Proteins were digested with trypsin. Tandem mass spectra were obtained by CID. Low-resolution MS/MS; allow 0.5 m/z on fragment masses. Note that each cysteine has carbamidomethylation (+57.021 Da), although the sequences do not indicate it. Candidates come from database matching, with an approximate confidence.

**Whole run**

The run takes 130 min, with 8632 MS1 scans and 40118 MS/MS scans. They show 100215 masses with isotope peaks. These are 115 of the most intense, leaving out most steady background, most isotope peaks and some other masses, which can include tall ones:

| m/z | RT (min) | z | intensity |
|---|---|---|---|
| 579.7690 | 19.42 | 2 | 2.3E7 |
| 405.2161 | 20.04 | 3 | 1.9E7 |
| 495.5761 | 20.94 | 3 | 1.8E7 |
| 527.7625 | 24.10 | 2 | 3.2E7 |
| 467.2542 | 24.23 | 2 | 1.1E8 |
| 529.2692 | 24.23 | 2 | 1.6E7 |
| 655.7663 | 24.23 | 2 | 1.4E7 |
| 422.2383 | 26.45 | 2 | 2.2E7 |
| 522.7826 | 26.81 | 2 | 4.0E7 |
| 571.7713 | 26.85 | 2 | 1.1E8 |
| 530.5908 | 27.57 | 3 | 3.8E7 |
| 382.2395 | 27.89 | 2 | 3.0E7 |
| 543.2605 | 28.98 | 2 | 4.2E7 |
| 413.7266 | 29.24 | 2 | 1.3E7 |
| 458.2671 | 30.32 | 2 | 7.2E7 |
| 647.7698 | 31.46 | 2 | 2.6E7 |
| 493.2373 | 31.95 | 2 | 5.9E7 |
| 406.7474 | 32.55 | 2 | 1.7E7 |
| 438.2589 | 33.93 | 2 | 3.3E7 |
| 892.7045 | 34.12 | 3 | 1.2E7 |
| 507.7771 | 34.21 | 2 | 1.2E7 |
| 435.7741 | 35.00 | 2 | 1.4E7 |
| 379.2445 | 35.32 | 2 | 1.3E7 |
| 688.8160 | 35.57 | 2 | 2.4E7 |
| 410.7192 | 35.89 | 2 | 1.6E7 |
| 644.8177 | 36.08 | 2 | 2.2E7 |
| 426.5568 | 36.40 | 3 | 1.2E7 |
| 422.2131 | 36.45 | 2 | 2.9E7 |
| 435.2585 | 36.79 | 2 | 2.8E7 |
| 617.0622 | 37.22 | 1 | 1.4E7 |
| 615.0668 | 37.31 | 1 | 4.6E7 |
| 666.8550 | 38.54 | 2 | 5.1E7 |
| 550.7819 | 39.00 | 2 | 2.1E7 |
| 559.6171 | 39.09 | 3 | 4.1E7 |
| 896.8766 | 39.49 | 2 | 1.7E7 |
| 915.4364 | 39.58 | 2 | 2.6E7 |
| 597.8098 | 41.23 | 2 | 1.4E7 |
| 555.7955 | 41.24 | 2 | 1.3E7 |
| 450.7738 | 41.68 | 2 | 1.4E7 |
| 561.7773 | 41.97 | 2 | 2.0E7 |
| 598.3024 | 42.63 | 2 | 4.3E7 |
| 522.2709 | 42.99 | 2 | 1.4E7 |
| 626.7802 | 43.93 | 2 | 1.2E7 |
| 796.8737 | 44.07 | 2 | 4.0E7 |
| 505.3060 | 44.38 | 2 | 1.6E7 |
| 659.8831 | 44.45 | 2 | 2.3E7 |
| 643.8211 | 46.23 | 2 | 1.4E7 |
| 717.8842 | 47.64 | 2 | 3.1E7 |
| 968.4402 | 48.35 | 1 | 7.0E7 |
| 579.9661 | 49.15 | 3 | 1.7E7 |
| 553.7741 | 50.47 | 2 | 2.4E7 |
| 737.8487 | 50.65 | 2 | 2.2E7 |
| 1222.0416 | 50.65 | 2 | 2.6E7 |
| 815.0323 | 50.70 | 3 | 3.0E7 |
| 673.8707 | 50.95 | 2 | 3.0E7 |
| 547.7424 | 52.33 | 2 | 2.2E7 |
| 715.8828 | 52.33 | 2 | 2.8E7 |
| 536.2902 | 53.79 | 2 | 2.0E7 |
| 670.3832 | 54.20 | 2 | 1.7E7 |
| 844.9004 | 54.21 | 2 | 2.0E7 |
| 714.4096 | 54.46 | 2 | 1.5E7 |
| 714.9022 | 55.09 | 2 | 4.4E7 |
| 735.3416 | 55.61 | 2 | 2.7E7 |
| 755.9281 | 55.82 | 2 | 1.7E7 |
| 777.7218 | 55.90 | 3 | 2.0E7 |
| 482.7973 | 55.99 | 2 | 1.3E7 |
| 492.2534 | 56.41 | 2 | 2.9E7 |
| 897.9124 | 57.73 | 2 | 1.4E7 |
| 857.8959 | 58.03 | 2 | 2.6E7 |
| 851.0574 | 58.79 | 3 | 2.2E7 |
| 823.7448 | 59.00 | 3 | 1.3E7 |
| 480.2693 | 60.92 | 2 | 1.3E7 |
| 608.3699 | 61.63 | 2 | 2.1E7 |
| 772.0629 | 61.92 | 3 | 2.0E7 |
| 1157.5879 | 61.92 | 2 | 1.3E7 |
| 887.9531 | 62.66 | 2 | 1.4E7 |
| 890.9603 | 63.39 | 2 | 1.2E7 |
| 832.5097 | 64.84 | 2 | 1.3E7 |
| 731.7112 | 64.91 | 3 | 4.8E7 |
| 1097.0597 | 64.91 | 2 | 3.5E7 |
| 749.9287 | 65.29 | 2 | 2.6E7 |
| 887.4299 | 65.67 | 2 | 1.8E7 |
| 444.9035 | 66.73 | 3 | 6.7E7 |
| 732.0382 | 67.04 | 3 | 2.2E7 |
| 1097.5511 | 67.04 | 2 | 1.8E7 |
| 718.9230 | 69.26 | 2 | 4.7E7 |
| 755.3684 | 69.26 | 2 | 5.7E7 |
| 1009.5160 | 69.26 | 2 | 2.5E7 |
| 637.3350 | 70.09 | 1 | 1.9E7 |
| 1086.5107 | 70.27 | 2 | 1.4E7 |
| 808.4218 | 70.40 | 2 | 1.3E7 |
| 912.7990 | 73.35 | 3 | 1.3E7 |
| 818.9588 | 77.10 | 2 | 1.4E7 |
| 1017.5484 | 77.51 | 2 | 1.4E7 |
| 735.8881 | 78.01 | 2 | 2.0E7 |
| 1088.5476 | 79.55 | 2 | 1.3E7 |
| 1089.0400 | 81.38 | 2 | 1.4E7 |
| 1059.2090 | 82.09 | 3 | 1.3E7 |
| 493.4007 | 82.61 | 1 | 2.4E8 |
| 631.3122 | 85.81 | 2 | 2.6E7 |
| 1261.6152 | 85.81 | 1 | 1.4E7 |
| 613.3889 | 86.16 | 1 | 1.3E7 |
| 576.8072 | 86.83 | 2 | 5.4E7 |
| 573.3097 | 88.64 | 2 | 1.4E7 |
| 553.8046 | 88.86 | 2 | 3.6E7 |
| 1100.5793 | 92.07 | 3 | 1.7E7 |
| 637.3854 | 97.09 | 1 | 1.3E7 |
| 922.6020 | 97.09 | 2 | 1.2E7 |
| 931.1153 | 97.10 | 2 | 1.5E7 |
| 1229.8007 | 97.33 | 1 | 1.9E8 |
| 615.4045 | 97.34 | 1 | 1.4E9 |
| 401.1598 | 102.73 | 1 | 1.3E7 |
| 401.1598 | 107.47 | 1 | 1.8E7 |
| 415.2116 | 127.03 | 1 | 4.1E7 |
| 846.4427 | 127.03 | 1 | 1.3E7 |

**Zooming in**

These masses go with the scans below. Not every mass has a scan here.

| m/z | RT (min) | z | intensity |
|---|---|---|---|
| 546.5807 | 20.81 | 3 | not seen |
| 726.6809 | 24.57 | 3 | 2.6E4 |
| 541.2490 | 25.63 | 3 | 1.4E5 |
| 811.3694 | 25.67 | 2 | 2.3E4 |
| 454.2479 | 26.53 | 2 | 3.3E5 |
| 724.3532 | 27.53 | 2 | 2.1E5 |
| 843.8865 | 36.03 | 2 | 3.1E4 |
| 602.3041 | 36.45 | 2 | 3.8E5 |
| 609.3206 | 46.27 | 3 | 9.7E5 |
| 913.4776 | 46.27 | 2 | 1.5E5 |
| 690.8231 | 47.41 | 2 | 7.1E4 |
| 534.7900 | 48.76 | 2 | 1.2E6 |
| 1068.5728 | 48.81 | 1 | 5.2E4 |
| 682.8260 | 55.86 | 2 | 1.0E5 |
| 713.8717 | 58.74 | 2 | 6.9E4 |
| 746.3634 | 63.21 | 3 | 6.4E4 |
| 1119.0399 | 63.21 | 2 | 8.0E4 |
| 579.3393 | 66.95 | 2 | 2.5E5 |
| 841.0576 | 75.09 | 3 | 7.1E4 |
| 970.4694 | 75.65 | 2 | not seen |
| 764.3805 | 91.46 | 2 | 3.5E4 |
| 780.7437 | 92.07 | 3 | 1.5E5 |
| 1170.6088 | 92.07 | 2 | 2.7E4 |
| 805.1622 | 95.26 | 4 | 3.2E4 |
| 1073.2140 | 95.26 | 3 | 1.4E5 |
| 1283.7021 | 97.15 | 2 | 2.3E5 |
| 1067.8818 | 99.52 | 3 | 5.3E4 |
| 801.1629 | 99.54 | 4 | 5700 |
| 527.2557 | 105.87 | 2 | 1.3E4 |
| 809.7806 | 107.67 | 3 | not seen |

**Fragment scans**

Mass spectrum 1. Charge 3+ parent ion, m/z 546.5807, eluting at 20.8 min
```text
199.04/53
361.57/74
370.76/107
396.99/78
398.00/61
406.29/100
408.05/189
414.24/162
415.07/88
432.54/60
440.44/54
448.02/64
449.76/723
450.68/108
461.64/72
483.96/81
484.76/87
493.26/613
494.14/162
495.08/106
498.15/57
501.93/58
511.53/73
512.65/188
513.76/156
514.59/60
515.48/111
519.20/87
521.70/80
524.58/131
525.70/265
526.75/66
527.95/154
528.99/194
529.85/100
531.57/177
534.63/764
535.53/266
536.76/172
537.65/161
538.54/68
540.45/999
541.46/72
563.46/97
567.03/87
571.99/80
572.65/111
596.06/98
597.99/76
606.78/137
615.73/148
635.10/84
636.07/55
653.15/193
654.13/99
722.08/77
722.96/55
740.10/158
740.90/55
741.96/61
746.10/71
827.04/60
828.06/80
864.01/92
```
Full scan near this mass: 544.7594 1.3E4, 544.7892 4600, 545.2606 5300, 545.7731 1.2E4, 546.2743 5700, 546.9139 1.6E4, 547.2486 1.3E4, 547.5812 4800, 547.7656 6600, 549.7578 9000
Suggested sequence: HISTAGMEASGTSNM[+15.9949]K
Certainty: very strong
Could also be: none
Ions assigned: 370.76 y7++ | 406.29 y8++ | 408.05 y3 | 414.24 b8++ | 449.76 b9++ | 493.26 b10++ | 512.65 b11-H2O++ | 521.70 b11++ | 540.45 p-H2O+++ | 567.03 b6 | 572.65 b12++ | 596.06 y5 | 606.78 b13-H2O++ | 615.73 b13++ | 635.10 y6-H2O | 653.15 y6 | 654.13 y6 M+1 | 740.10 y7 | 740.90 y7 M+1

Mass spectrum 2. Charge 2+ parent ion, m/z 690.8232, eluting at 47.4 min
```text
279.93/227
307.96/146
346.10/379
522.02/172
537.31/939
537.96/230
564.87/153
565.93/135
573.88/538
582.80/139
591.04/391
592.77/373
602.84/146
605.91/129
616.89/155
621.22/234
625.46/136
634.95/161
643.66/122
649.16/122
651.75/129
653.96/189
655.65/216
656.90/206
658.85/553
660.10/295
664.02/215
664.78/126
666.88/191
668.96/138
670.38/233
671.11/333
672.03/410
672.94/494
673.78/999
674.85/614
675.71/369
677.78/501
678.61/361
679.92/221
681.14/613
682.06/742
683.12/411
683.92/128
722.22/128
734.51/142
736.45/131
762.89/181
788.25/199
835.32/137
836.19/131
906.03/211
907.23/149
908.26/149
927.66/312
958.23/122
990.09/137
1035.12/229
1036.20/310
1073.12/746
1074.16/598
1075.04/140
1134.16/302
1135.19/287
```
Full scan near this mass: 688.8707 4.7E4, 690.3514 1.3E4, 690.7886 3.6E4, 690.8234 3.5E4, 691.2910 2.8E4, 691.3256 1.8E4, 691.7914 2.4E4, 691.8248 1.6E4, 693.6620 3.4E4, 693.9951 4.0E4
Suggested sequence: M[+15.9949]VVEALEAMDEK
Certainty: very strong
Could also be: none
Ions assigned: 522.02 y4 | 592.77 y5 | 658.85 b6 | 906.03 y8 | 990.09 b9 | 1035.12 y9 | 1134.16 y10

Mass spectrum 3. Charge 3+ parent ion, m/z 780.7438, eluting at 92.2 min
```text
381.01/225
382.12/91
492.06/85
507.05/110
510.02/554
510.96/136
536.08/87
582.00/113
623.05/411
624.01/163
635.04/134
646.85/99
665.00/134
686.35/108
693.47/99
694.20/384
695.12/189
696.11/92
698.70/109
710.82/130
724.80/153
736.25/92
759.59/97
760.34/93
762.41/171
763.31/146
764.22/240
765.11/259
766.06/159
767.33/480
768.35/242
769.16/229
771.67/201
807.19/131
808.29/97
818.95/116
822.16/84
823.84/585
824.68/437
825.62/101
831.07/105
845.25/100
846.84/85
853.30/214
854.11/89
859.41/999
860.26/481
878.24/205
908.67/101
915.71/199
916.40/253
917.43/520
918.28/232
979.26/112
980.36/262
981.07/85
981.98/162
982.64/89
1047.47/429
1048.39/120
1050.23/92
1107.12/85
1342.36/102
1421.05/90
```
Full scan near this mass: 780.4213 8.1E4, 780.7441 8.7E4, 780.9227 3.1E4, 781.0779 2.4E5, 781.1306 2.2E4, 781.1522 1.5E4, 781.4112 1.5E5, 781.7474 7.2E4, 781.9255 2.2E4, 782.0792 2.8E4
Suggested sequence: FVFLGAGEAGTGIAELIALEM[+15.9949]SK
Certainty: very strong
Could also be: none
Ions assigned: 381.01 y3 | 492.06 y4-H2O | 507.05 b4 | 510.02 y4 | 510.96 y4 M+1 | 623.05 y5 | 624.01 y5 M+1 | 635.04 b6 | 694.20 y6 | 695.12 y6 M+1 | 710.82 b15++ | 724.80 y14++ | 767.33 b16++ | 807.19 y7 | 823.84 b17++ | 853.30 y17++ | 859.41 b18++ | 917.43 y19++ | 980.36 b20++ | 1047.47 y21++ | 1050.23 b11

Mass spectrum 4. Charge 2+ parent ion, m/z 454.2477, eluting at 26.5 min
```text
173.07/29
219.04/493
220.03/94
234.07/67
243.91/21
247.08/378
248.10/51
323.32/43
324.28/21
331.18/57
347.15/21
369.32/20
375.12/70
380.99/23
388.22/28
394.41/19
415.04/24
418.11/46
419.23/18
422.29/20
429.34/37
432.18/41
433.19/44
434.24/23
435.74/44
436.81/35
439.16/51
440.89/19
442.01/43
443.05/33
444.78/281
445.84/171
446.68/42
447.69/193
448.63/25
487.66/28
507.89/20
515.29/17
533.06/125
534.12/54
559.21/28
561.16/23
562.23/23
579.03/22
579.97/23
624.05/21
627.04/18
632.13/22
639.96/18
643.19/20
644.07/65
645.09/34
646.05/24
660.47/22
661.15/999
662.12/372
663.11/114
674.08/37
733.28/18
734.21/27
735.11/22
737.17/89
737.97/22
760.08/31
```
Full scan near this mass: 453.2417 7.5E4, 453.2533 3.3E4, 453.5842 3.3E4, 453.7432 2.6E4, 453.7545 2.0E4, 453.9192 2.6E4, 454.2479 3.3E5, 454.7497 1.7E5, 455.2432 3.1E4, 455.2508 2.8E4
Suggested sequence: FVQDAISK
Certainty: strong
Could also be: none
Ions assigned: 219.04 a2 | 234.07 y2 | 247.08 b2 | 375.12 b3 | 418.11 y4 | 419.23 y4 M+1 | 533.06 y5 | 534.12 y5 M+1 | 561.16 b5 | 661.15 y6 | 662.12 y6 M+1

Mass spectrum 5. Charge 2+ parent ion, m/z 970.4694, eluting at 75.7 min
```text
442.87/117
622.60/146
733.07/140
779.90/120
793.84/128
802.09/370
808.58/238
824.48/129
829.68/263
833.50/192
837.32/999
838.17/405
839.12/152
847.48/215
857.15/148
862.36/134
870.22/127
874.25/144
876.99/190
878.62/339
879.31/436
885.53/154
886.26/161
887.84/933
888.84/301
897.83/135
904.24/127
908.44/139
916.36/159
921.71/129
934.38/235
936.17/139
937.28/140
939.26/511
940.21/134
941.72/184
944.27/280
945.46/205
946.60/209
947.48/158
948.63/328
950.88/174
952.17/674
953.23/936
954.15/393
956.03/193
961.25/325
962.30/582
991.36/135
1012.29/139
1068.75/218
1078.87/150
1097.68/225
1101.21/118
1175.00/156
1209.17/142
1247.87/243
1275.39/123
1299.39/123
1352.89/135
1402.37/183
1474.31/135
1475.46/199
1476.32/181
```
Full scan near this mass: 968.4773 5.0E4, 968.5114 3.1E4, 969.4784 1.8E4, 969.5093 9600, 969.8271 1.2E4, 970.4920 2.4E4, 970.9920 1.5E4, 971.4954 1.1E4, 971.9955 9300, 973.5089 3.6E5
Suggested sequence: not identified

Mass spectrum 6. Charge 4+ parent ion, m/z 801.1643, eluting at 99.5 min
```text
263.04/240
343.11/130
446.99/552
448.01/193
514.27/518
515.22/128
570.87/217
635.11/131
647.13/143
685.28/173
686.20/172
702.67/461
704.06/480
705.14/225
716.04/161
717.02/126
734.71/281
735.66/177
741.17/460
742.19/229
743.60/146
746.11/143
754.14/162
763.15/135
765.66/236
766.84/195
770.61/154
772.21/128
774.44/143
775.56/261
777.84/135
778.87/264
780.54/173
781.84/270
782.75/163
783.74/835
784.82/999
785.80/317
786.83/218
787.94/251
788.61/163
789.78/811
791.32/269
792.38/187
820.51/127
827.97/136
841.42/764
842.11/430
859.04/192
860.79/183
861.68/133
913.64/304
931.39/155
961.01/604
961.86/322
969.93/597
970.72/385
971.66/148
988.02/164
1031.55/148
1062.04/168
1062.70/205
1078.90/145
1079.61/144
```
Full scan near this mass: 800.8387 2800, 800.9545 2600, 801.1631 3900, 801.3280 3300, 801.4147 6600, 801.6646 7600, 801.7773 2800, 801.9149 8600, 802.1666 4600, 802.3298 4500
Suggested sequence: LVADSLINDCAQSVFDLISLPGGMPGAATLR
Certainty: weak
Could also be: none
Ions assigned: 514.27 y11++ or y5-NH3 | 570.87 y12++ | 685.28 y7 | 784.82 y16++ | 931.39 b17++ | 988.02 b18++ | 1031.55 b19++

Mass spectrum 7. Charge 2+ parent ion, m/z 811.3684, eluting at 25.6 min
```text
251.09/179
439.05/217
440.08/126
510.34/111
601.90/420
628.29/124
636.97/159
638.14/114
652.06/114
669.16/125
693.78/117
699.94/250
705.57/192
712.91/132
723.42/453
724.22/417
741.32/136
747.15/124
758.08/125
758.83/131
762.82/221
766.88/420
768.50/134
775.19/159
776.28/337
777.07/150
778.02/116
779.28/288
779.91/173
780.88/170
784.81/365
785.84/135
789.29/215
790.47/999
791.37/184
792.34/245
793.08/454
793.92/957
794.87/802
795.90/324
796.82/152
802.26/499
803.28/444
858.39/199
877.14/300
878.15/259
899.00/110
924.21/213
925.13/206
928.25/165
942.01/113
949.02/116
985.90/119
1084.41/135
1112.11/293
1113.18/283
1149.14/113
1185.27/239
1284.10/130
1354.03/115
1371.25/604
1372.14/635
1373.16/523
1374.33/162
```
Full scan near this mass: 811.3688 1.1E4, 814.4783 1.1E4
Suggested sequence: HISTAGMEASGTSNMK
Certainty: very strong
Could also be: none
Ions assigned: 251.09 b2 | 439.05 b4 | 636.97 y6 | 802.26 p-H2O++ | 924.21 y9 | 1112.11 y11 | 1284.10 y13 | 1371.25 y14 | 1372.14 y14 M+1

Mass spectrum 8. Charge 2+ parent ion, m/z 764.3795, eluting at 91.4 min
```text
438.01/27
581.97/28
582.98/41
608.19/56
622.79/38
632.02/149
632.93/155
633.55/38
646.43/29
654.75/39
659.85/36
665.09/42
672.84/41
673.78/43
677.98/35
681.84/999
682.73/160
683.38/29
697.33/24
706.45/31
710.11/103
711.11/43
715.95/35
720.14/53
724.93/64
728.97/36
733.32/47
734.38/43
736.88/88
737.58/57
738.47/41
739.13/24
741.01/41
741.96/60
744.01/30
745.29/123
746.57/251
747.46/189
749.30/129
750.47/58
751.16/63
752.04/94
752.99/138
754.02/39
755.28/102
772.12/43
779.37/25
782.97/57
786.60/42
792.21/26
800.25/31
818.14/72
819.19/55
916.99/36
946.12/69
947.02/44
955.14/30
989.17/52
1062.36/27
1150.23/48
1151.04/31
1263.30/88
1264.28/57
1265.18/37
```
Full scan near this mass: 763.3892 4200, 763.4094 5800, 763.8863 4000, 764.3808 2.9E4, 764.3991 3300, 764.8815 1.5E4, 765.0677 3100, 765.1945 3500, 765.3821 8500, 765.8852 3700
Suggested sequence: LADSCTGLQGFLVF
Certainty: weak
Could also be: none
Ions assigned: 581.97 y5 | 710.11 y6 | 711.11 y6 M+1 | 755.28 p-H2O++ | 800.25 b8-H2O | 818.14 b8 | 946.12 b9 | 947.02 b9 M+1 | 1150.23 b11 | 1151.04 b11 M+1 | 1263.30 b12 | 1264.28 b12 M+1

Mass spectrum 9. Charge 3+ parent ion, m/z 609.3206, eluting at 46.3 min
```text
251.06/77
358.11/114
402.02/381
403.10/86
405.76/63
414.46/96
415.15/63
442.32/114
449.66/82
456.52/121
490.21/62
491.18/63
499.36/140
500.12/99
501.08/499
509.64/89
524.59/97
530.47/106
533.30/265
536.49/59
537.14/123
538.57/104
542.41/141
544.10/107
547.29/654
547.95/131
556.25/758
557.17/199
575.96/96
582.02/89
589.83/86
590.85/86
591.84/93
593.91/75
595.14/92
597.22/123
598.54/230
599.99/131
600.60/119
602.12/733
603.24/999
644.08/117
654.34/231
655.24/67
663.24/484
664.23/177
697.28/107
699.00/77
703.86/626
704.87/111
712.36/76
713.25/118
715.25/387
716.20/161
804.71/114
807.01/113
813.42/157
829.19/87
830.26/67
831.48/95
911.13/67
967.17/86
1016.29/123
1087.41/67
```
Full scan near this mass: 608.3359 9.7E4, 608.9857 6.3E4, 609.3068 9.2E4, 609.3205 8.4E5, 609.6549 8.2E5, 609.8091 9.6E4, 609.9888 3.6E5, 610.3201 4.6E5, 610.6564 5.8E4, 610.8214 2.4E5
Suggested sequence: SLCAEHNVSLLTVPSAK
Certainty: very strong
Could also be: none
Ions assigned: 251.06 y5++ | 358.11 y7++ | 402.02 y4 | 403.10 y4 M+1 | 405.76 y8-H2O++ | 414.46 y8++ | 456.52 b8++ | 501.08 y5 | 547.29 b10-H2O++ | 556.25 b10++ | 602.12 y6 | 603.24 p-H2O+++ | 654.34 b12-H2O++ | 663.24 b12++ | 697.28 y7-H2O | 703.86 b13-H2O++ | 715.25 y7 | 716.20 y7 M+1 | 813.42 y15++ | 831.48 b16-H2O++ | 911.13 b8

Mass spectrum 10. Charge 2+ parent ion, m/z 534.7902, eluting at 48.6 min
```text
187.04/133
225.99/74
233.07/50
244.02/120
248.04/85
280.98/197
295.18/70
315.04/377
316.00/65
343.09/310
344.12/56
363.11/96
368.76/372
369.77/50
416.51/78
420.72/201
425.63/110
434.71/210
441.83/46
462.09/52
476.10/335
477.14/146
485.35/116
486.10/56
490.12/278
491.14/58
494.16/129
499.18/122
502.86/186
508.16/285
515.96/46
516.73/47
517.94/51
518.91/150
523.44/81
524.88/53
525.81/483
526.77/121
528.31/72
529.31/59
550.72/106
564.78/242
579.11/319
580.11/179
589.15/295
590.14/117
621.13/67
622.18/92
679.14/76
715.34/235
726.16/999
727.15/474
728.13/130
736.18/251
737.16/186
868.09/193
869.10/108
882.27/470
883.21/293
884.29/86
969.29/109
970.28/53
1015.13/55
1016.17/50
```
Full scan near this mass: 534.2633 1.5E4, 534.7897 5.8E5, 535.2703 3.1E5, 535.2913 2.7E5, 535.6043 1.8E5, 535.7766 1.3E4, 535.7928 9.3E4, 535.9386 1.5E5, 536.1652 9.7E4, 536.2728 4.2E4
Suggested sequence: VSGVFPTFSK
Certainty: very strong
Could also be: none
Ions assigned: 187.04 b2 | 225.99 b3-H2O | 244.02 b3 | 315.04 a4 | 343.09 b4 | 462.09 a5 | 476.10 y9-H2O++ | 485.35 y9++ | 490.12 b5 | 491.14 b5 M+1 | 525.81 p-H2O++ | 579.11 y5 | 726.16 y6 | 727.15 y6 M+1 | 882.27 y8 | 883.21 y8 M+1 | 969.29 y9 | 970.28 y9 M+1

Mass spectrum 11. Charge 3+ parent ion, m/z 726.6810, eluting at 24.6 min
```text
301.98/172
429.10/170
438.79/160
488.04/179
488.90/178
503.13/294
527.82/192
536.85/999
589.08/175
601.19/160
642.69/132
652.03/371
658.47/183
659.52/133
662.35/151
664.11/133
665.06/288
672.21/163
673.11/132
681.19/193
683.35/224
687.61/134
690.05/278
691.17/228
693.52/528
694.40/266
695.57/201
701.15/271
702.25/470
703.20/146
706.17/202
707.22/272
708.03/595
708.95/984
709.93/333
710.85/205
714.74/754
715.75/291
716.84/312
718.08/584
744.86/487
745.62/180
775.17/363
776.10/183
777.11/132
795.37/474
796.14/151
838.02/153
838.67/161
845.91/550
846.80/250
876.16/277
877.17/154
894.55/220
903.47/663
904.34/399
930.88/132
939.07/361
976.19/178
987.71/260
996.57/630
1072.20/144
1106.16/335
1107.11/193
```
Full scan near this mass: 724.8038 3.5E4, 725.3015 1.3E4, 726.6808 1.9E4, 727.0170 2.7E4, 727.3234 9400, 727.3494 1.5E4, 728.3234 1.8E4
Suggested sequence: DADADTTSNSKPVTGSQSQLR
Certainty: very strong
Could also be: none
Ions assigned: 301.98 b3 | 438.79 y8++ | 488.04 b5 or y9++ | 503.13 y4 | 536.85 y10++ | 589.08 b6 | 642.69 b13-H2O++ | 652.03 b13++ | 690.05 b7 | 701.15 y13++ or y6-NH3 | 702.25 b14++ | 718.08 y6 | 744.86 y14++ | 775.17 y7 | 776.10 y7 M+1 | 795.37 y15++ | 838.02 b17++ | 845.91 y16++ | 876.16 y8 | 877.17 y8 M+1 | 903.47 y17++ | 939.07 y18++ | 996.57 y19++ | 1072.20 y10 | 1106.16 b11 | 1107.11 b11 M+1

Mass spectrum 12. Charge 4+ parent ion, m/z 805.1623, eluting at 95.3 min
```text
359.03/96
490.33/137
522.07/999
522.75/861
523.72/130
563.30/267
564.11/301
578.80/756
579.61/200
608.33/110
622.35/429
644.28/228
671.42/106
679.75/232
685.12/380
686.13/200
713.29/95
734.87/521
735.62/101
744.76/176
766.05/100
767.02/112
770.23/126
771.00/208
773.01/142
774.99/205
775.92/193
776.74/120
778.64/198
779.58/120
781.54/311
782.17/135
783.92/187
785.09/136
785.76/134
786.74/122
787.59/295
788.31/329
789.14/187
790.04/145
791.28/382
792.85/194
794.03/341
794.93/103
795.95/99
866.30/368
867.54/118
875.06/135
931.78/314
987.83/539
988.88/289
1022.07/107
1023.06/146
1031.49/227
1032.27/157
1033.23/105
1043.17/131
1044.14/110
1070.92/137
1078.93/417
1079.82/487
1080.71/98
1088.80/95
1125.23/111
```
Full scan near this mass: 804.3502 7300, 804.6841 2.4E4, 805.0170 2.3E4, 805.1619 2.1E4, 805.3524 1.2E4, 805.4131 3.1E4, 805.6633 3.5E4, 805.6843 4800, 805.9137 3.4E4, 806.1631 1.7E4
Suggested sequence: LVADSLINDCAQSVFDLISLPGGM[+15.9949]PGAATLR
Certainty: strong
Could also be: none
Ions assigned: 578.80 y12++ | 622.35 y13++ | 685.12 y7 | 686.13 y7 M+1 | 735.62 y15++ | 792.85 y16++ | 866.30 y17++ or b16-H2O++ | 875.06 b16++ | 931.78 b17++ | 987.83 b18++ | 1031.49 b19++

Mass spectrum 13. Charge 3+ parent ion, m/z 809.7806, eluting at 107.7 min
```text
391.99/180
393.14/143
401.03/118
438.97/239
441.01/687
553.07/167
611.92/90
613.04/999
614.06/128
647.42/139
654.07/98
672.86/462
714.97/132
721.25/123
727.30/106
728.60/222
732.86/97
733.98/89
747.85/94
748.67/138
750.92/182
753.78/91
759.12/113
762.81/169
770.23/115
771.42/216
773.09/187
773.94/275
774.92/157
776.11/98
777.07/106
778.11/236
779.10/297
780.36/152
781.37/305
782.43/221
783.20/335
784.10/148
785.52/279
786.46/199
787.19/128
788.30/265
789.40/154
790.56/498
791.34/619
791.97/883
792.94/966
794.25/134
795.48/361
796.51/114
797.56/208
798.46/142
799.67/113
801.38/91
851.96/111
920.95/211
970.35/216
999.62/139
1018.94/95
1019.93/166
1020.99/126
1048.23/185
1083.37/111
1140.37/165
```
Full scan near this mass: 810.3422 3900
Suggested sequence: none found

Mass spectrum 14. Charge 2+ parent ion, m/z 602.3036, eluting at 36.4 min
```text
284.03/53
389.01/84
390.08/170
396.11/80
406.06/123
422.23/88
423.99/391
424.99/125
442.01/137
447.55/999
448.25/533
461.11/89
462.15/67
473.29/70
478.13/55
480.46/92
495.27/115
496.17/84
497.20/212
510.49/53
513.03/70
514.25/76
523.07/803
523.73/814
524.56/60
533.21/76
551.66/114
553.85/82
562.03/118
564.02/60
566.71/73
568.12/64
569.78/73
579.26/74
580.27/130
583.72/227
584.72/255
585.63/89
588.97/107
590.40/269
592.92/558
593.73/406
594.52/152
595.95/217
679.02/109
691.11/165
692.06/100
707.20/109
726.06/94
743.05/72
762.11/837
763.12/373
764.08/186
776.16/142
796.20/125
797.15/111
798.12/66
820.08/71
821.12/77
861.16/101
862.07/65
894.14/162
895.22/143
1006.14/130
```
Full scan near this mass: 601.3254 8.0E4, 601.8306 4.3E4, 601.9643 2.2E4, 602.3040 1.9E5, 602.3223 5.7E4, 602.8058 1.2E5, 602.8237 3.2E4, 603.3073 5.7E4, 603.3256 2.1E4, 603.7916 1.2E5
Suggested sequence: TGPSVAETAWGK
Certainty: very strong
Could also be: none
Ions assigned: 390.08 y3 | 423.99 b5-H2O | 424.99 b5-H2O M+1 | 442.01 b5 | 461.11 y4 | 513.03 b6 | 523.73 y10++ | 551.66 y11++ | 562.03 y5 | 592.92 p-H2O++ | 691.11 y6 | 743.05 b8 | 762.11 y7 | 763.12 y7 M+1 | 796.20 b9-H2O | 861.16 y8 | 862.07 y8 M+1

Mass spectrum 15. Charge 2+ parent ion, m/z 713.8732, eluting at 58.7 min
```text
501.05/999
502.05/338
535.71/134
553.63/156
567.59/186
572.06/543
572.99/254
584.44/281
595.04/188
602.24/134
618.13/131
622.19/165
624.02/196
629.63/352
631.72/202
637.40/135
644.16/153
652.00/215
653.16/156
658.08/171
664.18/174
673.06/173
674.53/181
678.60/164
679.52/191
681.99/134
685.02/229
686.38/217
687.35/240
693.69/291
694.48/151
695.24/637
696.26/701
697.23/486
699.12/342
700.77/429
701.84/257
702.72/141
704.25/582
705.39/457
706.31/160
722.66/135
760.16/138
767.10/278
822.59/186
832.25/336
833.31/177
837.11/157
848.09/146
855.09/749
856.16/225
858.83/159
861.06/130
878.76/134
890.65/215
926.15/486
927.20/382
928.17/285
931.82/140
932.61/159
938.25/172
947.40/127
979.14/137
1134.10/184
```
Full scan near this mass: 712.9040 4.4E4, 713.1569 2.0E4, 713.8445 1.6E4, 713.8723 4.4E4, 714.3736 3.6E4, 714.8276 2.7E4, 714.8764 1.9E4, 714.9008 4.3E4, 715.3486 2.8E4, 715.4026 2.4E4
Suggested sequence: FAQTFFLAPQEK
Certainty: very weak
Could also be: ALCRARDFYVR, very weak
Another sequence also explains some of the peaks.
Ions assigned (top candidate): 501.05 y4 | 502.05 y4 M+1 | 572.06 y5 | 572.99 y5 M+1 | 595.04 b5 | 685.02 y6 | 832.25 y7 | 833.31 y7 M+1 | 837.11 b7-H2O | 855.09 b7 | 856.16 b7 M+1 | 926.15 b8 | 979.14 y8

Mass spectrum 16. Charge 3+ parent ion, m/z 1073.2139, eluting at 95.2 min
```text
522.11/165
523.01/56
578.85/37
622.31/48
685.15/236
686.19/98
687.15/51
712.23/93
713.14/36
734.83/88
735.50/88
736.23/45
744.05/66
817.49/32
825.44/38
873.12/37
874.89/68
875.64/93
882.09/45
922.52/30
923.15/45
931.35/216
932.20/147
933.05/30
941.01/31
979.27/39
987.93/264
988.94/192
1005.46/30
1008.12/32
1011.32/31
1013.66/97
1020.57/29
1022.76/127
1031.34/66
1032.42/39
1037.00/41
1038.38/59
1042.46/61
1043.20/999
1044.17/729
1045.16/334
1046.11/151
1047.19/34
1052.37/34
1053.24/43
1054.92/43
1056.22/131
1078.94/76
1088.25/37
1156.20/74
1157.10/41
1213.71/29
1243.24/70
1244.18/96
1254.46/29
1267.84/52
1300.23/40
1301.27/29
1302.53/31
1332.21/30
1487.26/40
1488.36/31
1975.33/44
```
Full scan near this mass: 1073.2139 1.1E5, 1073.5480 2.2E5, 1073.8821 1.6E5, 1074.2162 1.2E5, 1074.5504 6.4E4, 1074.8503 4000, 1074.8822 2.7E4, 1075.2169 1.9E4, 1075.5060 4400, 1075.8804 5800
The same neutral mass as scan 12, at another charge and at about the same time. Recurring here: scan 12's b16++, b17++, b18++, b19++, y7 and y15++.
Suggested sequence: LVADSLINDCAQSVFDLISLPGGM[+15.9949]PGAATLR
Certainty: strong
Could also be: none
Ions assigned: 522.11 y11++ | 685.15 y7 | 686.19 y7 M+1 | 712.23 b7 | 713.14 b7 M+1 | 735.50 y15++ | 874.89 b16++ | 923.15 b9-H2O | 931.35 b17++ | 987.93 b18++ | 1031.34 b19++ | 1043.20 y11 | 1044.17 y11 M+1 | 1078.94 b20-H2O++ | 1243.24 y13 | 1300.23 b12 | 1301.27 b12 M+1

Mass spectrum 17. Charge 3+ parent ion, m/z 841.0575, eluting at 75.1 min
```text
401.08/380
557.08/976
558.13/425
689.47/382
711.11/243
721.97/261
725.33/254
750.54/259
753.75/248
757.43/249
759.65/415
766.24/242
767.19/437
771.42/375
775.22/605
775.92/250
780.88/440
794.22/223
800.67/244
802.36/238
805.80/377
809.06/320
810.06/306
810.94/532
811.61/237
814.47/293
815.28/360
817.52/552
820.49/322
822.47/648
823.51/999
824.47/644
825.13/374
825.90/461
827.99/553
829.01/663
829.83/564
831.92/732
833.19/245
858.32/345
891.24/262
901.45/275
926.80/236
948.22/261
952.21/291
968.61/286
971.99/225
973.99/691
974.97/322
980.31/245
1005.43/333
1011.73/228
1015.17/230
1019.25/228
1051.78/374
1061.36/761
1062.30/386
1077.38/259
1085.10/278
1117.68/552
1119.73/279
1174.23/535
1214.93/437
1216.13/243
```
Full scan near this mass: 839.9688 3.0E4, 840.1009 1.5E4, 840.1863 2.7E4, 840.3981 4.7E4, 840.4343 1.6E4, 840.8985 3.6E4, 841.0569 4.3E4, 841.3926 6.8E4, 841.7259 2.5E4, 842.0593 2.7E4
Suggested sequence: FEQCDYEIEYADGGSSLGVLLR
Certainty: moderate
Could also be: none
Ions assigned: 401.08 y3 | 557.08 y5 | 558.13 y5 M+1 | 757.43 y7 | 775.22 y15++ | 810.94 b13++ | 901.45 y9 | 926.80 b16++ | 971.99 b7 | 1011.73 b18++ | 1061.36 b19++ | 1085.10 b8 | 1117.68 b20++ | 1174.23 b21++

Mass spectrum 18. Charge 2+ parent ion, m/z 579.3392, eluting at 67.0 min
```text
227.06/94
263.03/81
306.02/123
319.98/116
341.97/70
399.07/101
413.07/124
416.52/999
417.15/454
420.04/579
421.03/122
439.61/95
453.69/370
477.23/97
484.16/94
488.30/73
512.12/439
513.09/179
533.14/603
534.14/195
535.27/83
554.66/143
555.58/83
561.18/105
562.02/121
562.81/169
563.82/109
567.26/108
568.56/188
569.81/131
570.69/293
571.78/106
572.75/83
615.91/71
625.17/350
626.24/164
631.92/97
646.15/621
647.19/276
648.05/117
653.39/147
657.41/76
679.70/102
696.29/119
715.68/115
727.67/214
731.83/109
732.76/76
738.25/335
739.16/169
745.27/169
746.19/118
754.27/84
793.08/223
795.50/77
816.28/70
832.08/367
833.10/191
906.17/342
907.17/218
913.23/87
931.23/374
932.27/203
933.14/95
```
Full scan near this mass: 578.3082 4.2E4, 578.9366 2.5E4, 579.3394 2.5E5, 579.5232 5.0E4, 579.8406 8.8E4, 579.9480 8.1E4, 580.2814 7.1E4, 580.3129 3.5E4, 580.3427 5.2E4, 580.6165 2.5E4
Suggested sequence: LLDAVLLNMR
Certainty: very strong
Could also be: none
Ions assigned: 227.06 b2 | 306.02 y2 | 341.97 b3 | 413.07 b4 | 420.04 y3 | 421.03 y3 M+1 | 484.16 a5 | 512.12 b5 | 513.09 b5 M+1 | 533.14 y4 | 534.14 y4 M+1 | 625.17 b6 | 626.24 b6 M+1 | 646.15 y5 | 647.19 y5 M+1 | 738.25 b7 | 739.16 b7 M+1 | 745.27 y6 | 816.28 y7 | 931.23 y8 | 932.27 y8 M+1

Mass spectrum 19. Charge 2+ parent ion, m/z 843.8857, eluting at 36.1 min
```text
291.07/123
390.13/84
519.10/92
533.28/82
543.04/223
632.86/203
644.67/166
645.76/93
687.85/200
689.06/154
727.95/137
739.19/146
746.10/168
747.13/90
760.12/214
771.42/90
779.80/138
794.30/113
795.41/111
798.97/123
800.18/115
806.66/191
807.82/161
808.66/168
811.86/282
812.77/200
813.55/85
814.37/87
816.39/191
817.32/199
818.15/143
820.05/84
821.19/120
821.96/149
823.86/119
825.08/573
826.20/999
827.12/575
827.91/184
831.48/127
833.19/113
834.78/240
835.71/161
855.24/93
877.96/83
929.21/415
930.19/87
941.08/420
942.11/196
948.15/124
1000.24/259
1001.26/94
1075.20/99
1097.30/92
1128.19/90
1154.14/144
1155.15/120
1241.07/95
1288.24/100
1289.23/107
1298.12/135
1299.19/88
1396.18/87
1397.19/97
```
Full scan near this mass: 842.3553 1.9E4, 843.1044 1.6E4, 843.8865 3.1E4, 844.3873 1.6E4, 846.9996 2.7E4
Suggested sequence: GAM[+15.9949]LGSGGVSDGYEVGSK
Certainty: very strong
Could also be: none
Ions assigned: 291.07 y3 | 390.13 y4 | 519.10 y5 | 533.28 b6 | 739.19 y7 | 833.19 b10 | 834.78 p-H2O++ | 941.08 y9 | 942.11 y9 M+1

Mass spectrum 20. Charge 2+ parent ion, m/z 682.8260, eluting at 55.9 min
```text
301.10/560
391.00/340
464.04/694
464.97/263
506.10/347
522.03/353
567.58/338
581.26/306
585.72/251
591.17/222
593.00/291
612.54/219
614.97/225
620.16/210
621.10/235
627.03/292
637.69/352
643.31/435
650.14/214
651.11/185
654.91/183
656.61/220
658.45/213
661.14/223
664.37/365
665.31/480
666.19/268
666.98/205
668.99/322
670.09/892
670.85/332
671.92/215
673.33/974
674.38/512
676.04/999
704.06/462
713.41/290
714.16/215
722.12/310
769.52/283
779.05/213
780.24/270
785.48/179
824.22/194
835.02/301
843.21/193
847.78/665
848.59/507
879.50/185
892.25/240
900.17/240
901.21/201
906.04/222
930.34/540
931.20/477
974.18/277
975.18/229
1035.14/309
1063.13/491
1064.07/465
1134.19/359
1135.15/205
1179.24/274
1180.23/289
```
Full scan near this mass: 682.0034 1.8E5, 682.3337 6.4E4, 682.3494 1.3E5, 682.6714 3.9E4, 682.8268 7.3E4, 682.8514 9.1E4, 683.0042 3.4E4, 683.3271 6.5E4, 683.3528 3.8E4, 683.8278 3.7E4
Against scan 2, the neutral mass is about 15.99 Da lighter. The peaks in common include scan 2's y4, y5, y9 and y10. Shifted by that mass: scan 2's b6 to 643.31, b9 to 974.18.
Suggested sequence: MVVEALEAMDEK
Certainty: very strong
Could also be: none
Ions assigned: 391.00 y3 | 522.03 y4 | 567.58 y10++ | 593.00 y5 | 643.31 b6 | 673.33 p-H2O++ | 722.12 y6 | 843.21 b8 | 974.18 b9 | 1035.14 y9 | 1134.19 y10 | 1135.15 y10 M+1

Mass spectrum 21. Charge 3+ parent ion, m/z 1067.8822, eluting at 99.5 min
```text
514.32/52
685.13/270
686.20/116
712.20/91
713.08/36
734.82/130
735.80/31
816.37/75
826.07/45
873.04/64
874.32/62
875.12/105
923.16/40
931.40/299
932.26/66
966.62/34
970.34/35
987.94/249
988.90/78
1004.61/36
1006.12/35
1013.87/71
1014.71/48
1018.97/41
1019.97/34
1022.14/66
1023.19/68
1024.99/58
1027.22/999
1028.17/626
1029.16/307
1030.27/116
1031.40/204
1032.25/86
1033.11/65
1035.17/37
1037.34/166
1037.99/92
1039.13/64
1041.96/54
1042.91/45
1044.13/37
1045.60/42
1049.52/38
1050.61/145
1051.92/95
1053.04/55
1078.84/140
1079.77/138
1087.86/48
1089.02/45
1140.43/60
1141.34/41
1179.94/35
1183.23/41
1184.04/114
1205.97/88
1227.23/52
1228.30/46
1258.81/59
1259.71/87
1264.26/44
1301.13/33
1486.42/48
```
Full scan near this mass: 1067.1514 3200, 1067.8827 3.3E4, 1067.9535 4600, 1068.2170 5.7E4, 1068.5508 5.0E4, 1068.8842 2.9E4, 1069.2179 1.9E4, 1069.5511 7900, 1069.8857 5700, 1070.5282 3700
Relative to scan 16, the neutral mass is about 16.00 Da lighter. Shared peaks include scan 16's b7, b16++, b17++, b18++, b19++ and y7. Moved by the same mass: scan 16's y11 to 1027.22.
Suggested sequence: LVADSLINDCAQSVFDLISLPGGMPGAATLR
Certainty: strong
Could also be: none
Ions assigned: 685.13 y7 | 686.20 y7 M+1 | 712.20 b7 | 713.08 b7 M+1 | 816.37 y8 | 875.12 b16++ | 931.40 b17++ | 987.94 b18++ | 1027.22 y11 | 1028.17 y11 M+1 | 1031.40 b19++ | 1078.84 b20-H2O++ | 1087.86 b20++ | 1140.43 y12 | 1141.34 y12 M+1

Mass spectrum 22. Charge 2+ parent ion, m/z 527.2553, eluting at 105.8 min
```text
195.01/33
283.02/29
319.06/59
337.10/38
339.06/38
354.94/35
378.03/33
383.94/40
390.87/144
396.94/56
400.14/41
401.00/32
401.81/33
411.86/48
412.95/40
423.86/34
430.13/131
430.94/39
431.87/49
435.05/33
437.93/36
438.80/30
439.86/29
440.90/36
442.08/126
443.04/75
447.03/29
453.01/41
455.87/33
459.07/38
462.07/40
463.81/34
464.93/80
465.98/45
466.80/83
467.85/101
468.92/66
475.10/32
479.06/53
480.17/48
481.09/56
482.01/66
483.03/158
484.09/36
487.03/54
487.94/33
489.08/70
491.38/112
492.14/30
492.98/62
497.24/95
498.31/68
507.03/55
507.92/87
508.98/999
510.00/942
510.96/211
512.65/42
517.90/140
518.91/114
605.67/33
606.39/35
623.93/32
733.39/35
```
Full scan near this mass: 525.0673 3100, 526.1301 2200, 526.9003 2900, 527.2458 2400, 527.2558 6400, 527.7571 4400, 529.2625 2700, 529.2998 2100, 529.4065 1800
Suggested sequence: none found

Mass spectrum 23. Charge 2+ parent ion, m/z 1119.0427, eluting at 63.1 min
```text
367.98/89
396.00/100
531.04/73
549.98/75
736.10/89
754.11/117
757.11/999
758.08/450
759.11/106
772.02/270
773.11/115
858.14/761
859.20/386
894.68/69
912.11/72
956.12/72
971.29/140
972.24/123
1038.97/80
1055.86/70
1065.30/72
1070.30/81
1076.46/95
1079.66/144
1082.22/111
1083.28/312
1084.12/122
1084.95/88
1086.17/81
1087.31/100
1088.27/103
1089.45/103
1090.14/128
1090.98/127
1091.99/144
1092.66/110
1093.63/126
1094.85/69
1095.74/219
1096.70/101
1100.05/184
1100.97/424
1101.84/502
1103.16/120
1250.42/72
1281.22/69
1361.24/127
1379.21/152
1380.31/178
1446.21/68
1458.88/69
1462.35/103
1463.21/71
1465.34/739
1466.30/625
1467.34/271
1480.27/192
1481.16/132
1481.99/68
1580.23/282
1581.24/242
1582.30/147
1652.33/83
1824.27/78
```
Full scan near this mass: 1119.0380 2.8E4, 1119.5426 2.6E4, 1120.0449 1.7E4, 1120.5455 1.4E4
Suggested sequence: EQGVATADPSYFITPENIER
Certainty: strong
Could also be: none
Ions assigned: 396.00 b4-H2O | 531.04 y4 | 754.11 b8-H2O | 757.11 y6 | 758.08 y6 M+1 | 772.02 b8 | 773.11 b8 M+1 | 858.14 y7 | 859.20 y7 M+1 | 912.11 y16++ | 956.12 b10 | 971.29 y8 | 1281.22 y10 | 1361.24 b13-H2O | 1379.21 b13 | 1462.35 b14-H2O | 1463.21 b14-H2O M+1 | 1465.34 y12 | 1466.30 y12 M+1 | 1480.27 b14 | 1481.16 b14 M+1

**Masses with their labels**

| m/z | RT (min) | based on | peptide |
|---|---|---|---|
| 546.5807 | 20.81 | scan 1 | HISTAGMEASGTSNM[+15.9949]K |
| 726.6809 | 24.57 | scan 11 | DADADTTSNSKPVTGSQSQLR |
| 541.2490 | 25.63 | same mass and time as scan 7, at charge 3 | HISTAGMEASGTSNMK |
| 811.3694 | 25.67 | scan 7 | HISTAGMEASGTSNMK |
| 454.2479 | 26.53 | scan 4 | FVQDAISK |
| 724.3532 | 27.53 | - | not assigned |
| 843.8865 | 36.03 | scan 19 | GAM[+15.9949]LGSGGVSDGYEVGSK |
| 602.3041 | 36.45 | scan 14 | TGPSVAETAWGK |
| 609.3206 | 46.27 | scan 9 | SLCAEHNVSLLTVPSAK |
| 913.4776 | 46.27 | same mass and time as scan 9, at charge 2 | SLCAEHNVSLLTVPSAK |
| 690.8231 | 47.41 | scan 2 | M[+15.9949]VVEALEAMDEK |
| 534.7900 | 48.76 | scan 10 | VSGVFPTFSK |
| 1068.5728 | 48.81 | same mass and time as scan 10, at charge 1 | VSGVFPTFSK |
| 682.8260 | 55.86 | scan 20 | MVVEALEAMDEK |
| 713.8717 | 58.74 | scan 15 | FAQTFFLAPQEK (only a guess) |
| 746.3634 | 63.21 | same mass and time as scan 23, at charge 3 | EQGVATADPSYFITPENIER |
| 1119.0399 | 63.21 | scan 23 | EQGVATADPSYFITPENIER |
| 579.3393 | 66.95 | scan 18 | LLDAVLLNMR |
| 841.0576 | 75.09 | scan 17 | FEQCDYEIEYADGGSSLGVLLR (uncertain) |
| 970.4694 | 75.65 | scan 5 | not assigned |
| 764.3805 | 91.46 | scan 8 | LADSCTGLQGFLVF (uncertain) |
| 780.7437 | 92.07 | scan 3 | FVFLGAGEAGTGIAELIALEM[+15.9949]SK |
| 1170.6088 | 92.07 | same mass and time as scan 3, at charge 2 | FVFLGAGEAGTGIAELIALEM[+15.9949]SK |
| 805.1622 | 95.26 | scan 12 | LVADSLINDCAQSVFDLISLPGGM[+15.9949]PGAATLR |
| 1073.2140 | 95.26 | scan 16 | LVADSLINDCAQSVFDLISLPGGM[+15.9949]PGAATLR |
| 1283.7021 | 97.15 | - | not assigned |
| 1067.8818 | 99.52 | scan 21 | LVADSLINDCAQSVFDLISLPGGMPGAATLR |
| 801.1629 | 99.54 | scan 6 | LVADSLINDCAQSVFDLISLPGGMPGAATLR (uncertain) |
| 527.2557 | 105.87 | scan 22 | not assigned |
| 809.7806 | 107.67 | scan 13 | not assigned |